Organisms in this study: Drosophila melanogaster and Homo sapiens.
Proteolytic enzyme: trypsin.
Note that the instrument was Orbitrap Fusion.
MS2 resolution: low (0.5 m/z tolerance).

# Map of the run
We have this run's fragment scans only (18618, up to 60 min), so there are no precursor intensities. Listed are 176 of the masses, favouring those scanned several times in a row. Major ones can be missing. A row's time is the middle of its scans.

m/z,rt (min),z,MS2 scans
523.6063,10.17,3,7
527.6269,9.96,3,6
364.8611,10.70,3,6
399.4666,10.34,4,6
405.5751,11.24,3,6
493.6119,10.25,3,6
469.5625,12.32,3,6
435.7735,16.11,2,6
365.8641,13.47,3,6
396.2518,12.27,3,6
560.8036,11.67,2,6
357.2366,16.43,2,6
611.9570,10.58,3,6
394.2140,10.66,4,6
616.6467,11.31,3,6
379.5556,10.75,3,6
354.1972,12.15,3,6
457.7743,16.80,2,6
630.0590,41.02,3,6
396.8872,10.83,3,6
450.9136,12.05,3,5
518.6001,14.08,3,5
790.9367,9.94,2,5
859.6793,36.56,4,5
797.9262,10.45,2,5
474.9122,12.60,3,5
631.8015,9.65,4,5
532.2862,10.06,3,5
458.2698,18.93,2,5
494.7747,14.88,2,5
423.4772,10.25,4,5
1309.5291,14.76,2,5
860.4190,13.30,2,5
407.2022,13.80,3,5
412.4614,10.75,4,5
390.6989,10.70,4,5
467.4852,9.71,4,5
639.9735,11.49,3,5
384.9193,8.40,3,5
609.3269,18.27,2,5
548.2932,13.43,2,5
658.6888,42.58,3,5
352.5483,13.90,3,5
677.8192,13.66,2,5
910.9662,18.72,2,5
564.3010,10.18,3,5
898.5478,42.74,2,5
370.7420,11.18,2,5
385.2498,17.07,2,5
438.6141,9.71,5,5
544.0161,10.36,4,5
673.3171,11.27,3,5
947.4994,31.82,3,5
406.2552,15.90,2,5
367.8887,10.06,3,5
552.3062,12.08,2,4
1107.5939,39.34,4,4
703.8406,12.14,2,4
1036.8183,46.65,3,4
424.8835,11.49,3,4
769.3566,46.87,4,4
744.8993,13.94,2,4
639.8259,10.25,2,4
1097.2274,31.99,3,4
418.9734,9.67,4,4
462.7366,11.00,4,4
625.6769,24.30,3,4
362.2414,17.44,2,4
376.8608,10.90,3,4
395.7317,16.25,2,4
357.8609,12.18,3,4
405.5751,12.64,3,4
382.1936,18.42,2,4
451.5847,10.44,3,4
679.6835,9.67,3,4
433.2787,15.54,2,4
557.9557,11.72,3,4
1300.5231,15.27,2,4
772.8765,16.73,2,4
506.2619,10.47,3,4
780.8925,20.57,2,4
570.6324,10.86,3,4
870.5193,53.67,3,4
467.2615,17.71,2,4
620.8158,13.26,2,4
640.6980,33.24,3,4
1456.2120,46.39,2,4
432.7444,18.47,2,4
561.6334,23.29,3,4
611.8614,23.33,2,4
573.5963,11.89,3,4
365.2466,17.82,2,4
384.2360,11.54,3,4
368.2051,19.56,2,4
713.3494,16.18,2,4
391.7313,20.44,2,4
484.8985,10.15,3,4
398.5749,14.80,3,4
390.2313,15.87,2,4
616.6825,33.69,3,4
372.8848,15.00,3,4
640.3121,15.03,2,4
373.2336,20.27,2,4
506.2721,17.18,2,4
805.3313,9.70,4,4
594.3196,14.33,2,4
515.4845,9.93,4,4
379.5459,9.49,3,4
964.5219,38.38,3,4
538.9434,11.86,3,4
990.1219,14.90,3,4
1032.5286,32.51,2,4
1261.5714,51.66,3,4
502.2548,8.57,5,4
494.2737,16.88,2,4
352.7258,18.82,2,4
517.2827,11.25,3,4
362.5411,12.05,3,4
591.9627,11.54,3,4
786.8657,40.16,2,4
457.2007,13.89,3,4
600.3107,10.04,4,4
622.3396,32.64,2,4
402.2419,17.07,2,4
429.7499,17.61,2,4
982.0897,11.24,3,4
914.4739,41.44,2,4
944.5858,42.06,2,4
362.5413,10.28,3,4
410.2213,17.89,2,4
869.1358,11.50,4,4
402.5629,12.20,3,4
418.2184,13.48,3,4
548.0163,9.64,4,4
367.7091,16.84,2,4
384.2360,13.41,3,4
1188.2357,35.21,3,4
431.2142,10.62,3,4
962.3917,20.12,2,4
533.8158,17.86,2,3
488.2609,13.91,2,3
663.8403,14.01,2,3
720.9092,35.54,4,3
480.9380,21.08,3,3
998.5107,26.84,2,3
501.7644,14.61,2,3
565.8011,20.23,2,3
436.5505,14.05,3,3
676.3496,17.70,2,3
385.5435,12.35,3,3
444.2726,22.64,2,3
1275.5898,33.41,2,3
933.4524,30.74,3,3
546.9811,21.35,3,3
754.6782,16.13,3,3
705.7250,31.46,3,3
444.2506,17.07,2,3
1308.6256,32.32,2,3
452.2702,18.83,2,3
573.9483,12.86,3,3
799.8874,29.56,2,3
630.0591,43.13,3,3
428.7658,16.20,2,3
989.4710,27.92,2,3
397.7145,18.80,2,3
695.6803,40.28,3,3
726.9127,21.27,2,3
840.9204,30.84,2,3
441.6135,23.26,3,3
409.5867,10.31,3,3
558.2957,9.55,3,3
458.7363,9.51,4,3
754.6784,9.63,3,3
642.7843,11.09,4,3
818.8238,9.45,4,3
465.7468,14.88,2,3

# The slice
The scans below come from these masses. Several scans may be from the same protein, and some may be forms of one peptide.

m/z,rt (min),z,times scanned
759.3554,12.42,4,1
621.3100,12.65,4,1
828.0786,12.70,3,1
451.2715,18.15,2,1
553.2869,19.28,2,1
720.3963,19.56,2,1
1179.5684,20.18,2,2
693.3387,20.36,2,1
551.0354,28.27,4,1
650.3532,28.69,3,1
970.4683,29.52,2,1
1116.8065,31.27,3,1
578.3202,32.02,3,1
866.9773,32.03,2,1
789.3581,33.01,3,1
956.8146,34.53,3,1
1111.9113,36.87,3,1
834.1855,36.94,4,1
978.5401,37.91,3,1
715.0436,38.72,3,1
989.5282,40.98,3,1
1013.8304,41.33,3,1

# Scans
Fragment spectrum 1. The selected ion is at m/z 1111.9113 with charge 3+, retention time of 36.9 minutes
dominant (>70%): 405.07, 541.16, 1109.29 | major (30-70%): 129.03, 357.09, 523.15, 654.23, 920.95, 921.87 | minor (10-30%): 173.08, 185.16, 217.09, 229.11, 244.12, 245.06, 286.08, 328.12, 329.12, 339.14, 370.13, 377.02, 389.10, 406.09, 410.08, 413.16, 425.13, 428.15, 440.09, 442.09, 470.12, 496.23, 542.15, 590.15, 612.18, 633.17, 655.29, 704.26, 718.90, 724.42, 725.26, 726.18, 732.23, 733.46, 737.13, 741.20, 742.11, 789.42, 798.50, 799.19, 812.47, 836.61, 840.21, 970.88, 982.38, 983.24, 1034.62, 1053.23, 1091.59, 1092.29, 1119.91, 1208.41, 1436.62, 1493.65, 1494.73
Proposed peptide: TAIALAIAQELGNKVPFC[Carbamidomethyl]PMVGSEVFSNEIK (99%)
Source protein: RuvB-like helicase 1 (pont, Q9VH07)
Fragment assignments:
129.03,y1-H2O+
173.08,b2+
286.08,b3+
339.14,b4-H2O+
357.09,b4+
389.10,y3+
470.12,b5+
523.15,b6-H2O+
541.16,b6+
542.15,b6+ isotope
590.15,y5+
654.23,b7+
655.29,b7+ isotope
718.90,y13++
725.26,b8+
737.13,y6+
920.95,y16++
970.88,y17++
982.38,b10+
1034.62,y18++
1091.59,y19++
1092.29,y10-NH3+
1109.29,y10+
1119.91,y20++
1208.41,y11+
1436.62,y13+
1493.65,b15+
1494.73,b15+ isotope

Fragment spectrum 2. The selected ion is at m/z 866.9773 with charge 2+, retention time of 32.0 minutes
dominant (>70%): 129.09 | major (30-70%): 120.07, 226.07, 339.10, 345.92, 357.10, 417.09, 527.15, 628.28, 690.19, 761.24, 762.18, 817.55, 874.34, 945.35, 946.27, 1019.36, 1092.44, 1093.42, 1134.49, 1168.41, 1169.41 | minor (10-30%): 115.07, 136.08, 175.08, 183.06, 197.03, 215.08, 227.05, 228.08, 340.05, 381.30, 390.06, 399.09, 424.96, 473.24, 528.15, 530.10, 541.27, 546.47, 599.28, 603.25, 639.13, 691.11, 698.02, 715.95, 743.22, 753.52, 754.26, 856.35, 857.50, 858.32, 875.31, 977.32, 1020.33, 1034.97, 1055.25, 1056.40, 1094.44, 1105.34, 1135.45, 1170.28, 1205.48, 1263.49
Proposed peptide: VKELEDYLDNLLLR (99%)
Source protein: Rab11 interacting protein, isoform A (Rip11, Q9VWS3)
Fragment assignments:
136.08,immonium Y
175.08,y1+
228.08,b2+
339.10,b3-H2O+
357.10,b3+
599.28,b5+
628.28,y5+
743.22,y6+
753.52,y12++
817.55,y13++
856.35,y7+
1019.36,y8+
1020.33,y8+ isotope
1105.34,b9+
1134.49,y9+
1135.45,y9+ isotope
1263.49,y10+

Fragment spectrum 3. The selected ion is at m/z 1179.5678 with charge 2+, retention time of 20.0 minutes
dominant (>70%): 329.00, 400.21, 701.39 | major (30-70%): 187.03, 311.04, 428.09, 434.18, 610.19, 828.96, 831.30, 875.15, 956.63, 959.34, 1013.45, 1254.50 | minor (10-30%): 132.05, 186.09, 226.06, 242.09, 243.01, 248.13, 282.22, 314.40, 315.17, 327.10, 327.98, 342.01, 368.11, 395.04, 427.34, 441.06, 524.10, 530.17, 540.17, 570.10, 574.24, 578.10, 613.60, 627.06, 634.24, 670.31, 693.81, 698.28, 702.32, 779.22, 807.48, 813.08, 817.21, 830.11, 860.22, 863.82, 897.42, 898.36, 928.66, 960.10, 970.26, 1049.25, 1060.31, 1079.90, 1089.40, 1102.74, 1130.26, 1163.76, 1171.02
Proposed peptide: LTNVQAQQEEEEEEGPLSVTK (90%)
Source protein: DNA repair protein Rad51 homolog (spn-A, Q27297)
Fragment assignments:
187.03,a2+
248.13,y2+
311.04,b3-H2O+
329.00,b3+
400.21,a4+
428.09,b4+
434.18,y4+
530.17,y5-NH3+
610.19,b6-NH3+
627.06,b6+
701.39,y7+
702.32,y7+ isotope
959.34,y9+

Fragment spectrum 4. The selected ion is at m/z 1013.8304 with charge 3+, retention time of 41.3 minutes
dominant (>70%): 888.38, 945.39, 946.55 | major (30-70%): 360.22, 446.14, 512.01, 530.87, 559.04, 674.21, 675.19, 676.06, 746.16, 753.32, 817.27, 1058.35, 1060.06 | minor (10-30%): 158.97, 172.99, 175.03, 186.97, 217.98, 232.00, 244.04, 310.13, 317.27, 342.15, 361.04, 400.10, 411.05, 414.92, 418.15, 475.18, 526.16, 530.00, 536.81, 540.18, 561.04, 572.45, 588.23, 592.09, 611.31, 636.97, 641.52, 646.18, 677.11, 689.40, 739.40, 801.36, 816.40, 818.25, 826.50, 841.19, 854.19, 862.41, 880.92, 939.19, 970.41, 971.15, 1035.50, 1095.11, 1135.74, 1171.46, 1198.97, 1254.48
Proposed peptide: GSDWIDPEDPTVIAENELLGAAASIDAAAK (90%)
Source protein: Rhea, isoform B (rhea, Q9VSL8)
Fragment assignments:
158.97,immonium W
217.98,y2+
232.00,a3+
342.15,y4-H2O+
360.22,y4+
446.14,b4+
475.18,y5+
559.04,b5+
588.23,y6+
646.18,a6+
674.21,b6+
675.19,y7+
746.16,y8+
753.32,b7-H2O+
817.27,y9+
818.25,y9+ isotope
888.38,y10+
945.39,y11+
946.55,y11+ isotope
1058.35,y12+
1171.46,y13+

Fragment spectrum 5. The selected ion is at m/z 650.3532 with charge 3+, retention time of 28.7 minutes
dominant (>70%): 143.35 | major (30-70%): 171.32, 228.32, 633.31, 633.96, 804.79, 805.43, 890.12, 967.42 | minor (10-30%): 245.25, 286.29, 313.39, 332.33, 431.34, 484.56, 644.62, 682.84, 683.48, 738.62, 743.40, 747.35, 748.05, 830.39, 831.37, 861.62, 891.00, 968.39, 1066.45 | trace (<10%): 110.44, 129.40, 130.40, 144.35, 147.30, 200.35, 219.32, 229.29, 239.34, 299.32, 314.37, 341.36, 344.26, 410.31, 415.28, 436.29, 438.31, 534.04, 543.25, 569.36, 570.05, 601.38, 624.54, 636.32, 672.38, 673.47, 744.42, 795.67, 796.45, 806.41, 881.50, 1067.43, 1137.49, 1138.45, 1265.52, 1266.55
Proposed peptide: GLGLDEVGAAVHSAAGLVGQK (99%)
Source protein: RuvB-like helicase 1 (pont, Q9VH07)
Fragment assignments:
143.35,a2+
147.30,y1+
171.32,b2+ or b4++
228.32,b3+
332.33,y3+
341.36,b4+
431.34,y4+
438.31,b5-H2O+
484.56,y10++
534.04,y11++
569.36,y12++
601.38,y6+
624.54,y14-H2O++
633.31,y14++
644.62,parent-H2O+++
672.38,y7+
682.84,y15++
738.62,y16-H2O++
743.40,y8+
744.42,y8+ isotope
747.35,y16++
804.79,y17++
830.39,y9+
831.37,y9+ isotope
861.62,y18++
890.12,y19++
967.42,y10+
968.39,y10+ isotope
1066.45,y11+
1067.43,y11+ isotope
1137.49,y12+
1138.45,y12+ isotope

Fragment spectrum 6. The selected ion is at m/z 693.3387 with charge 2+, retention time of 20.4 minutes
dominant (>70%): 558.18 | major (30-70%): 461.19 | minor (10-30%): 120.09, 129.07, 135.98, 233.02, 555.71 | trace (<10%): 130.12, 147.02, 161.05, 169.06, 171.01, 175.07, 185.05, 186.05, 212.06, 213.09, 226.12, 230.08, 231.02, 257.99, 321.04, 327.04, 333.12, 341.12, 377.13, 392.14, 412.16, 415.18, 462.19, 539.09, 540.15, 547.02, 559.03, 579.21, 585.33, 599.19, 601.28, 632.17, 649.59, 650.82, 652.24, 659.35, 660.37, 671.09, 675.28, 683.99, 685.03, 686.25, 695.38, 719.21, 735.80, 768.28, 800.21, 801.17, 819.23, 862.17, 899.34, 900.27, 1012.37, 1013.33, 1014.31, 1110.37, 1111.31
Proposed peptide: STSPNVNFFASSK (99%)
Source protein: Transcription-associated protein 1 (Nipped-A, Q8I8U7)
Fragment assignments:
120.09,immonium F
129.07,y1-H2O+
147.02,y1+
161.05,a2+
171.01,b2-H2O+
257.99,b3-H2O+
321.04,y3+
392.14,y4+
539.09,y5+
555.71,y10++
558.18,a6+
599.19,y11++
683.99,parent-H2O++
686.25,y6+
800.21,y7+
801.17,y7+ isotope
819.23,a8+
899.34,y8+
900.27,y8+ isotope
1110.37,y10+
1111.31,y10+ isotope

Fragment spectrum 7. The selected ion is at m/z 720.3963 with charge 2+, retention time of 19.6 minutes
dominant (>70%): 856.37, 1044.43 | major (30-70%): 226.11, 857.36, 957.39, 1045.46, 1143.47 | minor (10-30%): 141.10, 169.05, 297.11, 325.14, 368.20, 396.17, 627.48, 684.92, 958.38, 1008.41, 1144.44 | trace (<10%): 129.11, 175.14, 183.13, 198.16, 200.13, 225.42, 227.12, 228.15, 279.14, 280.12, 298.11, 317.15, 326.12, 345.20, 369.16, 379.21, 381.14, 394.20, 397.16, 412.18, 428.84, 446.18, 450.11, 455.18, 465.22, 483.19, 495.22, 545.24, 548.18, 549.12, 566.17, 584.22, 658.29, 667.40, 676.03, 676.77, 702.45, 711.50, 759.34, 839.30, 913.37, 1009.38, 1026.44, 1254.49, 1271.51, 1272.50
Proposed peptide: [Gln->pyro-Glu]-QLADATAKLVEAAR (90%)
Source protein: Rhea, isoform B (rhea, Q9VSL8)
Fragment assignments:
175.14,y1+
228.15,y2-H2O+
279.14,b3-NH3+
317.15,y3+
446.18,y4+
465.22,b5-NH3+
545.24,y5+
566.17,b6-NH3+
658.29,y6+
839.30,y8-H2O+
857.36,y8+

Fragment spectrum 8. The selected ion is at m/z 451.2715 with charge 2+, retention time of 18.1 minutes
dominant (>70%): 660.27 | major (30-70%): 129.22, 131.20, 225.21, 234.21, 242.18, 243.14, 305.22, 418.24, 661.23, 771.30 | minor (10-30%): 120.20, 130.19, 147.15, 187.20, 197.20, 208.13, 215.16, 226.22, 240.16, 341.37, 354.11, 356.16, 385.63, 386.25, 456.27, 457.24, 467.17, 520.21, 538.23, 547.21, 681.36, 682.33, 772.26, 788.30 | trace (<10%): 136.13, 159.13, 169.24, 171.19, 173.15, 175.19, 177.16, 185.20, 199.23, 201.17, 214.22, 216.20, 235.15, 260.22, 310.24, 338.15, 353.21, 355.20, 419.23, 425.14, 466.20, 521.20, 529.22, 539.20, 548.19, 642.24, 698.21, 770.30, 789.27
Proposed peptide: LQLELASK (90%)
Source protein: Regulatory protein zeste (apt-RB, D3DMD0)
Fragment assignments:
129.22,y1-H2O+
147.15,y1+
214.22,a2+
225.21,b2-NH3+
234.21,y2+
242.18,b2+
305.22,y3+
338.15,b3-NH3+
418.24,y4+
419.23,y4+ isotope
466.20,b4-H2O+
467.17,b4-NH3+
547.21,y5+
548.19,y5+ isotope
642.24,y6-H2O+
660.27,y6+
661.23,y6+ isotope
770.30,y7-H2O+
788.30,y7+
789.27,y7+ isotope

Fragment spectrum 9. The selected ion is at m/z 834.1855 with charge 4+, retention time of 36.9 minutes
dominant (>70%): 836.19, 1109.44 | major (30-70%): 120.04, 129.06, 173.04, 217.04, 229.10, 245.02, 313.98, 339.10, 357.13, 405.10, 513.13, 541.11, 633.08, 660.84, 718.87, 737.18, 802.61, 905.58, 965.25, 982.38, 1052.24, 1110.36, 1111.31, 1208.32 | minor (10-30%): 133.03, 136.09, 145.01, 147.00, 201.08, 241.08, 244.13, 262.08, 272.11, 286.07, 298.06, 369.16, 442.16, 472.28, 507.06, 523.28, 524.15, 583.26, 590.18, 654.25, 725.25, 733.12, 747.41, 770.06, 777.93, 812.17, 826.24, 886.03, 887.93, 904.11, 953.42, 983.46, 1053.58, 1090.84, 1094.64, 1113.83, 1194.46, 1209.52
Same neutral mass as scan 1, at another charge and at about the same time. The peaks in common include that scan's b7+, b8+, b10+, y5+, y6+, y10+, y11+ and y13++.
Proposed peptide: TAIALAIAQELGNKVPFC[Carbamidomethyl]PMVGSEVFSNEIK (99%)
Source protein: RuvB-like helicase 1 (pont, Q9VH07)
Fragment assignments:
120.04,immonium F
129.06,y1-H2O+
145.01,a2+
147.00,y1+
173.04,b2+
286.07,b3+
357.13,b4+
369.16,y6++
442.16,a5+
541.11,b6+
590.18,y5+
654.25,b7+
718.87,y13++
725.25,b8+
737.18,y6+
747.41,b15++
836.19,y7+
965.25,y8+
982.38,b10+
983.46,b10+ isotope
1052.24,y9+
1109.44,y10+
1110.36,y10+ isotope
1208.32,y11+

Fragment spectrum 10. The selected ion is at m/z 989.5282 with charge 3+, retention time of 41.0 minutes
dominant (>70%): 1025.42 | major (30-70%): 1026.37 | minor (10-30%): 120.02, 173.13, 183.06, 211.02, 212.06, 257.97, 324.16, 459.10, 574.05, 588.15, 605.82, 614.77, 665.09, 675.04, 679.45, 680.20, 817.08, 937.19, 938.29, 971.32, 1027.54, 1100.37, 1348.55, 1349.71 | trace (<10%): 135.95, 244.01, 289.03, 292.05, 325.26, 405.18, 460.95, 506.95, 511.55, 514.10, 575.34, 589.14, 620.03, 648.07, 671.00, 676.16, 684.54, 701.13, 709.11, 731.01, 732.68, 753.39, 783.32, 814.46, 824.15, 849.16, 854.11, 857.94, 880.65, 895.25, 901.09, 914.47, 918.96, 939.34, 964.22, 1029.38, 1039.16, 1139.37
Proposed peptide: SIGGGSHDLLYQEFLPLLPN[Deamidated]LLEGLNR (85%); alternatively SIGGGSHDLLYQEFLPLLPNLLEGLNR selected as M+1 (10%)
A deamidated peptide is hard to tell from a heavier isotope of the unmodified one.
Source protein: Transcription-associated protein 1 (Nipped-A, Q8I8U7)
Fragment assignments for the first candidate:
120.02,immonium F
135.95,immonium Y
183.06,b2-H2O+
257.97,b3+
289.03,y2+
459.10,y4+ or b6+
514.10,y9++
588.15,y5+
614.77,b12++
679.45,b13++
701.13,y6+
814.46,y7+
824.15,b9+
857.94,b16++
914.47,b17++
937.19,b10+
971.32,b18++
1026.37,y9+
1027.54,y9+ isotope
1100.37,b11+
1139.37,y10+

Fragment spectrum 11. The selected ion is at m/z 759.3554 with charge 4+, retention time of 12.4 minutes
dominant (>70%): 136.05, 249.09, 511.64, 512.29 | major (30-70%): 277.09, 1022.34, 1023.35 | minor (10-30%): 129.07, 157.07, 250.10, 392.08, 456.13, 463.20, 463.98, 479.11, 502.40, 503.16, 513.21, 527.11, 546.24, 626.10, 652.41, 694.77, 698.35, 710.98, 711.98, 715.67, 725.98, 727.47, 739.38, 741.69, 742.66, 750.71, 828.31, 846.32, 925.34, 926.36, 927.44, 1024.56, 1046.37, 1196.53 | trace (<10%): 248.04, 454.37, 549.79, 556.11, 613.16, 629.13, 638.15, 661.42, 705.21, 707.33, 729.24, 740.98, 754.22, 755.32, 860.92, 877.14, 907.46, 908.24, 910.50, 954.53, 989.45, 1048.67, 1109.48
Proposed peptide: YLDSSTSSGSHGAAGATNSSSSPPTTVAAHTK (99%)
Source protein: RE57643p (CG3361, Q494L8)
Fragment assignments:
136.05,immonium Y
248.04,y2+
249.09,a2+
277.09,b2+
392.08,b3+
456.13,y4+
463.20,y9++
479.11,b4+
511.64,y10++
527.11,y5+
626.10,y6+
661.42,b14++
727.47,y7+
754.22,b7+
828.31,y8+
907.46,y9-H2O+
925.34,y9+
1022.34,y10+
1023.35,y10+ isotope
1046.37,b23-H2O++
1109.48,y11+
1196.53,y12+

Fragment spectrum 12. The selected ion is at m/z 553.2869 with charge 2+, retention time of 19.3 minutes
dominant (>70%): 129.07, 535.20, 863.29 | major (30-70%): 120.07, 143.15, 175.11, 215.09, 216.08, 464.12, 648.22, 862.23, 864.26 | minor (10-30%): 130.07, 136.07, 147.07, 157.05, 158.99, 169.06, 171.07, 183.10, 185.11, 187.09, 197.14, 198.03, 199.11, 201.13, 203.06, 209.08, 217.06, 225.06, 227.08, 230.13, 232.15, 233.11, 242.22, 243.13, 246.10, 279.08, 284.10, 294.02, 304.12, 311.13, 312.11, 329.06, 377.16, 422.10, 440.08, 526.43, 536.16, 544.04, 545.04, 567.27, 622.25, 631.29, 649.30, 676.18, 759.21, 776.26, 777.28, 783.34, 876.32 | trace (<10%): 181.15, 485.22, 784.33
Proposed peptide: ELSQLASAMR (99%)
Source protein: RE57643p (CG3361, Q494L8)
Fragment assignments:
157.05,y1-H2O+
175.11,y1+
215.09,a2+
225.06,b2-H2O+
243.13,b2+
312.11,b3-H2O+
377.16,y3+
440.08,b4-H2O+
464.12,y4+
535.20,y5+
536.16,y5+ isotope
648.22,y6+
649.30,y6+ isotope
776.26,y7+
777.28,y7+ isotope
863.29,y8+
864.26,y8+ isotope

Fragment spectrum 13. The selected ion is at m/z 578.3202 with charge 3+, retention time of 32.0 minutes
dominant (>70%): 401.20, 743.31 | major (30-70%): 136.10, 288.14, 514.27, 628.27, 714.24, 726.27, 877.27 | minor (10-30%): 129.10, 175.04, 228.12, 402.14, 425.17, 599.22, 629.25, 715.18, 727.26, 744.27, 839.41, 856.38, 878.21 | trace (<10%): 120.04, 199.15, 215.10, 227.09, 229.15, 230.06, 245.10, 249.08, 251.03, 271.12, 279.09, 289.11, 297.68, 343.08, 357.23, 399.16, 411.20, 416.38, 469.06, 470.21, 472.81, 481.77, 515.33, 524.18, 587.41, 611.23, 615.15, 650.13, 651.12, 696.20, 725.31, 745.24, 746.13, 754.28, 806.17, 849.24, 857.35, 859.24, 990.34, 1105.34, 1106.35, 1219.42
Same neutral mass as scan 2, at another charge and at about the same time. The peaks in common include scan 2's b2+, b3+, b5+, b9+, y1+, y5+, y6+ and y7+.
Proposed peptide: VKELEDYLDNLLLR (99%)
Source protein: Rab11 interacting protein, isoform A (Rip11, Q9VWS3)
Fragment assignments:
136.10,immonium Y
175.04,y1+
228.12,b2+
271.12,y2-NH3+
288.14,y2+
357.23,b3+
401.20,y3+
402.14,y3+ isotope
470.21,b4+
514.27,y4+
515.33,y4+ isotope
599.22,b5+
611.23,y5-NH3+
628.27,y5+
629.25,y5+ isotope
696.20,b6-H2O+
714.24,b6+
715.18,b6+ isotope
725.31,y6-H2O+
726.27,y6-NH3+
727.26,y6-NH3+ isotope
743.31,y6+
744.27,y6+ isotope
839.41,y7-NH3+
856.38,y7+
857.35,y7+ isotope
877.27,b7+
878.21,b7+ isotope
990.34,b8+
1105.34,b9+
1106.35,b9+ isotope
1219.42,b10+

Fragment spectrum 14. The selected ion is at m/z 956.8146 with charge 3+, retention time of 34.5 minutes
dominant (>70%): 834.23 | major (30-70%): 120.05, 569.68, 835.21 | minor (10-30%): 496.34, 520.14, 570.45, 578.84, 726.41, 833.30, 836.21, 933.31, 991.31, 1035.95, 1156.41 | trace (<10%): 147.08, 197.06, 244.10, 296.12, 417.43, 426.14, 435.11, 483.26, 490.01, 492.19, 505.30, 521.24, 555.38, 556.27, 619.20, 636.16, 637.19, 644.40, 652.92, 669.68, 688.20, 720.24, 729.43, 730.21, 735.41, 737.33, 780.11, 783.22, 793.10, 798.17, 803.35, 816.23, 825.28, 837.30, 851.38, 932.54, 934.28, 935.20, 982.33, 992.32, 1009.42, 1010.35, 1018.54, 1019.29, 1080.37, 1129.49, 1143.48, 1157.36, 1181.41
Proposed peptide: LTVPPPPMPPPPTFMSTFVPTGSGGGSSK (90%)
Source protein: RNA-binding protein 42 (Dmel\CG2931, Q9VND7)
Fragment assignments:
120.05,immonium F
147.08,y1+
197.06,b2-H2O+
296.12,b3-H2O+
435.11,y5+
492.19,y6+
619.20,y8-NH3+
636.16,y8+
720.24,y9-NH3+
726.41,b14-H2O++
735.41,b14++
737.33,y9+
816.23,y10-H2O+
833.30,b8+
834.23,y10+
835.21,y10+ isotope
933.31,y11+
934.28,y11+ isotope
1018.54,y21++
1080.37,y12+
1181.41,y13+

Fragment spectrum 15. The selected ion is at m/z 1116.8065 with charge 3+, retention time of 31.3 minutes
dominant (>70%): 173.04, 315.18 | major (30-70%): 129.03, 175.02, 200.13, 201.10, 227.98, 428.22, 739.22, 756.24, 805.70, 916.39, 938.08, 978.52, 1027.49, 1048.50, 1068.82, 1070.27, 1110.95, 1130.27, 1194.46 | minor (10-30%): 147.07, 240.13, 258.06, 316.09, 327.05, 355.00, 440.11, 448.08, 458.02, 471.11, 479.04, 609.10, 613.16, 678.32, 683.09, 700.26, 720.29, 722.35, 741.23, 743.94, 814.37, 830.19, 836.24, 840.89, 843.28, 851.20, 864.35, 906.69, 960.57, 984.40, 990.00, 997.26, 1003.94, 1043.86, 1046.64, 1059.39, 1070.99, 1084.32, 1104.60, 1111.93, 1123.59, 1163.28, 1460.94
Proposed peptide: TVNLGEDTMYEAGDLEHLDDGDDSFSAFER (90%)
Source protein: LD08056p (sip2, Q7KTL5)
Fragment assignments:
173.04,a2+
175.02,y1+
201.10,b2+
315.18,b3+
428.22,b4+
609.10,y5+
756.24,y6+
805.70,b15++ or y14++
830.19,b8+
843.28,y7+
938.08,b17++
984.40,y17++
1003.94,y18-H2O++
1048.50,y19++
1110.95,parent-H2O+++
1130.27,y10+
1194.46,y21++
1460.94,y26++

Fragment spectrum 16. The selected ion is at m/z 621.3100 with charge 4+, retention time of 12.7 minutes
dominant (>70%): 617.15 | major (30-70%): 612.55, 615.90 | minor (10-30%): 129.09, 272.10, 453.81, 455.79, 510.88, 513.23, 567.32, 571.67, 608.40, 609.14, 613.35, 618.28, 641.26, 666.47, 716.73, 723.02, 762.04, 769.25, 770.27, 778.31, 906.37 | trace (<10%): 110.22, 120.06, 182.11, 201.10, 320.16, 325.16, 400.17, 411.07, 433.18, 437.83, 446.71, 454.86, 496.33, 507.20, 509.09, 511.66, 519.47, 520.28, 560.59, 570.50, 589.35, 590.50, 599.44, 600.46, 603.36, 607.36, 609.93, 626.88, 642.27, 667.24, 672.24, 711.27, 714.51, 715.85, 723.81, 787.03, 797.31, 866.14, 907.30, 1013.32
Proposed peptide: QAHMMSSHQLTPVQHQQLQPR (99%)
Source protein: RE57643p (CG3361, Q494L8)
Fragment assignments:
272.10,y2+
400.17,y3+
453.81,y7++
455.79,b8++
513.23,y4+
567.32,y9++ or b10-H2O++
615.90,y10++
626.88,b11++
641.26,y5+
642.27,y5+ isotope
666.47,y11++ or b12-H2O++
723.02,y12++
769.25,y6+
778.31,y13-NH3++ or y13-H2O++
787.03,y13++
906.37,y7+
907.30,y7+ isotope

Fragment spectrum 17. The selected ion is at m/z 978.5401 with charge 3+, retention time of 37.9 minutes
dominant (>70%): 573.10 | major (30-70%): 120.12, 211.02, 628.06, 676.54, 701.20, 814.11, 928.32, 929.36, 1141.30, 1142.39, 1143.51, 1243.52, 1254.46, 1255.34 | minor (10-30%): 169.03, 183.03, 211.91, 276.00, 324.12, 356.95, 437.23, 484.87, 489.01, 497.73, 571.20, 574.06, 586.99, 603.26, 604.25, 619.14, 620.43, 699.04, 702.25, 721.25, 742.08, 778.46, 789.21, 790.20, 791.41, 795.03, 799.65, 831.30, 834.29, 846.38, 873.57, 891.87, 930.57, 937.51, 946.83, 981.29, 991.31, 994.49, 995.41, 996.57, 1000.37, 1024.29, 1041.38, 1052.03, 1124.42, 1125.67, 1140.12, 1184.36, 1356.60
Proposed peptide: NAVHQEVSEFIPLILTTINLQPTVTR (99%)
Source protein: Transcription-associated protein 1 (Nipped-A, Q8I8U7)
Fragment assignments:
276.00,y2+
356.95,y3-H2O+
497.73,b9++
571.20,b10++
573.10,y5+
574.06,y5+ isotope
628.06,b11++
676.54,b12++
701.20,y6+
789.21,b14++
814.11,y7+
831.30,y15-H2O++
846.38,b15++
928.32,y8+
929.36,y8+ isotope
946.83,b17++
994.49,b18-H2O++
1041.38,y9+
1124.42,y10-H2O+ or b10-NH3+
1141.30,b10+
1243.52,y11+
1254.46,b11+
1255.34,b11+ isotope
1356.60,y12+

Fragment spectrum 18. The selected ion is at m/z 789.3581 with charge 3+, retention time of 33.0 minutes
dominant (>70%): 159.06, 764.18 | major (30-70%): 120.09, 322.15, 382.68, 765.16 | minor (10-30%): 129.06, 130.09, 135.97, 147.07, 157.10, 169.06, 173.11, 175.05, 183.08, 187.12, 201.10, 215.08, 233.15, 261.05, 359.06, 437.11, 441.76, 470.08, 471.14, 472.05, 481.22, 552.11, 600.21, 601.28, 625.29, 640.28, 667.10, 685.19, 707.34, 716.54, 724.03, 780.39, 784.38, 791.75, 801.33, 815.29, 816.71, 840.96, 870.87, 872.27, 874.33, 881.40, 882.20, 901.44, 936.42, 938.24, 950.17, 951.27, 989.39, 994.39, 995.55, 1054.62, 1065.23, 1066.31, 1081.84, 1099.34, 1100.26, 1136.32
Proposed peptide: IAGGTVWEDTSLADWPDDDFR (99%)
Source protein: RNA-binding protein 42 (Dmel\CG2931, Q9VND7)
Fragment assignments:
120.09,immonium F
159.06,immonium W
175.05,y1+
322.15,y2+
382.68,y6++
437.11,y3+
471.14,a6+
552.11,y4+
625.29,y10++
667.10,y5+
685.19,b7+
764.18,y6+
765.16,y6+ isotope
950.17,y7+
1065.23,y8+
1066.31,y8+ isotope
1099.34,b11-H2O+
1100.26,b11-H2O+ isotope
1136.32,y9+

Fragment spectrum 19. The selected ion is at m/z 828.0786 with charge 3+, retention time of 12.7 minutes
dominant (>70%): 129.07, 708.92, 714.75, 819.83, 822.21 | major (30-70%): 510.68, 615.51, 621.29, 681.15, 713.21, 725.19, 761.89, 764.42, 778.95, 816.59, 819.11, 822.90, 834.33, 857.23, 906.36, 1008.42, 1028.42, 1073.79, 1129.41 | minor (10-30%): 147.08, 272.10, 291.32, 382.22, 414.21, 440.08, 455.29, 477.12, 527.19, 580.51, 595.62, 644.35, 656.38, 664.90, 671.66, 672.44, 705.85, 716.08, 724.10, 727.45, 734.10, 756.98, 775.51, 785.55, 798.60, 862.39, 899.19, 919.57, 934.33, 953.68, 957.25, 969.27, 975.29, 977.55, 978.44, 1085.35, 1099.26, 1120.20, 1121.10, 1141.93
Proposed peptide: QAHMMSSHQLTPVQHQQLQPR (98%)
Source protein: RE57643p (CG3361, Q494L8)
Fragment assignments:
272.10,y2+
382.22,y3-H2O+
716.08,b13-H2O++ or y18+++
725.19,b13++
761.89,y19+++
785.55,y20+++
822.21,parent-H2O+++
857.23,b15++
899.19,y15++
906.36,y7+
1008.42,y17++
1073.79,y18++
1141.93,y19++

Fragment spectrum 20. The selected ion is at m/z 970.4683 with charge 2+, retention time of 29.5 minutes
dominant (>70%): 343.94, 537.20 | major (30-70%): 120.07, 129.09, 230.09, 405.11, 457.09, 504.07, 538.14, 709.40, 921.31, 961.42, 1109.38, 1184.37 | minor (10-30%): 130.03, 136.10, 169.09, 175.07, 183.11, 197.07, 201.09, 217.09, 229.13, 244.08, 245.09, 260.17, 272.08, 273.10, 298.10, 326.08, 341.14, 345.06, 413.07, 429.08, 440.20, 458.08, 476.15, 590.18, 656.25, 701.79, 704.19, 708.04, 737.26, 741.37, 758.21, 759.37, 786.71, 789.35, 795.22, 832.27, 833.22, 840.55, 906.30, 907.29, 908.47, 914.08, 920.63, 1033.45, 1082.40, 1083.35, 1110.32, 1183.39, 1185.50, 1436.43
Relative to scan 1, this peptide measures about 1393.79 Da lighter. Recurring here: that scan's y5+, y6+, y10+, y13+ and y16++.
Proposed peptide: VPFC[Carbamidomethyl]PMVGSEVFSNEIK (99%)
Source protein: RuvB-like helicase 1 (pont, Q9VH07)
Fragment assignments:
120.07,immonium F
129.09,y1-H2O+
169.09,a2+
197.07,b2+
260.17,y2+
326.08,b3-H2O+
343.94,b3+
476.15,a4+
504.07,b4+
590.18,y5+
704.19,a6+
737.26,y6+
921.31,y16++
961.42,parent-H2O++
1109.38,y10+
1110.32,y10+ isotope
1436.43,y13+

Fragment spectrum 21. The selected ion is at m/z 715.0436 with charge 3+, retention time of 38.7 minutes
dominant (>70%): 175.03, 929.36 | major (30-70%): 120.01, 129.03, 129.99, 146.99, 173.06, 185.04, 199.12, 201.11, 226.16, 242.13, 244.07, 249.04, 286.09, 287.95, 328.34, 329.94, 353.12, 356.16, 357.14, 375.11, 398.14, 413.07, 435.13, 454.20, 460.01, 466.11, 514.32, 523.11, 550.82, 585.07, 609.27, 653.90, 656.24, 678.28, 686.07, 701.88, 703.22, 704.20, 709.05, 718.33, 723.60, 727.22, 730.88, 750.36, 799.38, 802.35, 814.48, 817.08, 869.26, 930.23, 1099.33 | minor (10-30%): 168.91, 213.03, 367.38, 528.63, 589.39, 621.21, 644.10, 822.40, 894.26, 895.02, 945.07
Proposed peptide: SSEAESLIINGIDSAADLLPK (99%)
Source protein: LD08056p (sip2, Q7KTL5)
Fragment assignments:
146.99,y1+
175.03,b2+
244.07,y2+
357.14,y3+
375.11,b4+
523.11,b10++
656.24,y6+
704.20,b7+
727.22,y7+
814.48,y8+
894.26,b18++
929.36,y9+
930.23,y9+ isotope

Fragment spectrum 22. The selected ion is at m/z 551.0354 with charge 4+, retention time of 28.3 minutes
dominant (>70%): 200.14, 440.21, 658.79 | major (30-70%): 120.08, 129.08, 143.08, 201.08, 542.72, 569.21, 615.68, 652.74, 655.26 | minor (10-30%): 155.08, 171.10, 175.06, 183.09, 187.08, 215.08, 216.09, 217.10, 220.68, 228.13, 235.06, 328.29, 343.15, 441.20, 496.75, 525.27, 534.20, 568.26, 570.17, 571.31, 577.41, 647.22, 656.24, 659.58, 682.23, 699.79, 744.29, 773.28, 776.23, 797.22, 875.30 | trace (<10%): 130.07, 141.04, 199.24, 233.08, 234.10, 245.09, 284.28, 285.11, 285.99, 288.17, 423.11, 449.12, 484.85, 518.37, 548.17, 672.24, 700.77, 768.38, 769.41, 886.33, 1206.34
Proposed peptide: NIEDELSRFEAEISKPPAR (99%)
Source protein: RNA-binding protein 42 (Dmel\CG2931, Q9VND7)
Fragment assignments:
120.08,immonium F
175.06,y1+
200.14,a2+
220.68,y4++
228.13,b2+
328.29,y6++
343.15,y3+
440.21,y4+
441.20,y4+ isotope
484.85,y9++
496.75,y13+++
568.26,y5+
577.41,y15+++
615.68,y16+++
652.74,b11++ or b17+++
655.26,y6+
656.24,y6+ isotope
658.79,y17+++
744.29,y13++
768.38,y7+

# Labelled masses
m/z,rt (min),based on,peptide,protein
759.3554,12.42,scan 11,YLDSSTSSGSHGAAGATNSSSSPPTTVAAHTK,RE57643p (Q494L8)
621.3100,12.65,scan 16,QAHMMSSHQLTPVQHQQLQPR,RE57643p (Q494L8)
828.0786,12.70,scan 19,QAHMMSSHQLTPVQHQQLQPR,RE57643p (Q494L8)
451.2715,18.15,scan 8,LQLELASK,apt-RB
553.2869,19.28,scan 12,ELSQLASAMR,RE57643p (Q494L8)
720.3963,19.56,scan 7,[Gln->pyro-Glu]-QLADATAKLVEAAR,rhea
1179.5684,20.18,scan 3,LTNVQAQQEEEEEEGPLSVTK,spn-A
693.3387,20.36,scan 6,STSPNVNFFASSK,Nipped-A
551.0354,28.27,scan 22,NIEDELSRFEAEISKPPAR,RNA-binding protein 42 (Q9VND7)
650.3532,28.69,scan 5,GLGLDEVGAAVHSAAGLVGQK,pont
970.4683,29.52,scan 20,VPFC[Carbamidomethyl]PMVGSEVFSNEIK,pont
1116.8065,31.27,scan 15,TVNLGEDTMYEAGDLEHLDDGDDSFSAFER,sip2
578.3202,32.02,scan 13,VKELEDYLDNLLLR,Rip11
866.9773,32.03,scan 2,VKELEDYLDNLLLR,Rip11
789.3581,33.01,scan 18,IAGGTVWEDTSLADWPDDDFR,RNA-binding protein 42 (Q9VND7)
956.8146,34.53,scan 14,LTVPPPPMPPPPTFMSTFVPTGSGGGSSK,RNA-binding protein 42 (Q9VND7)
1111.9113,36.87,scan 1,TAIALAIAQELGNKVPFC[Carbamidomethyl]PMVGSEVFSNEIK,pont
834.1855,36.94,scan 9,TAIALAIAQELGNKVPFC[Carbamidomethyl]PMVGSEVFSNEIK,pont
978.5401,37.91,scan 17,NAVHQEVSEFIPLILTTINLQPTVTR,Nipped-A
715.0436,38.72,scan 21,SSEAESLIINGIDSAADLLPK,sip2
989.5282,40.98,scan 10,SIGGGSHDLLYQEFLPLLPN[Deamidated]LLEGLNR,Nipped-A
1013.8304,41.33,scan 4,GSDWIDPEDPTVIAENELLGAAASIDAAAK,rhea

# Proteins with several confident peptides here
- Scans 1, 5, 9 and 20: 3 peptides of RuvB-like helicase 1 (pont, Q9VH07). These scans cover residues 23-43 and 77-107 of its 456 residues.
- Scans 4 and 7: 2 peptides of Rhea, isoform B (rhea, Q9VSL8). These scans cover residues 880-893 and 2296-2325 of its 2836 residues.
- Scans 6, 10 and 17: 3 peptides of Transcription-associated protein 1 (Nipped-A, Q8I8U7). These scans cover residues 237-262, 733-759 and 1436-1448 of its 3790 residues.
- Scans 11, 12, 16 and 19: 3 peptides of RE57643p (CG3361, Q494L8). These scans cover residues 6-37, 519-539 and 604-613 of its 775 residues.
- Scans 14, 18 and 22: 3 peptides of RNA-binding protein 42 (Dmel\CG2931, Q9VND7). These scans cover residues 7-25, 60-88 and 179-199 of its 302 residues.
- Scans 15 and 21: 2 peptides of LD08056p (sip2, Q7KTL5). These scans cover residues 70-99 and 548-568 of its 657 residues.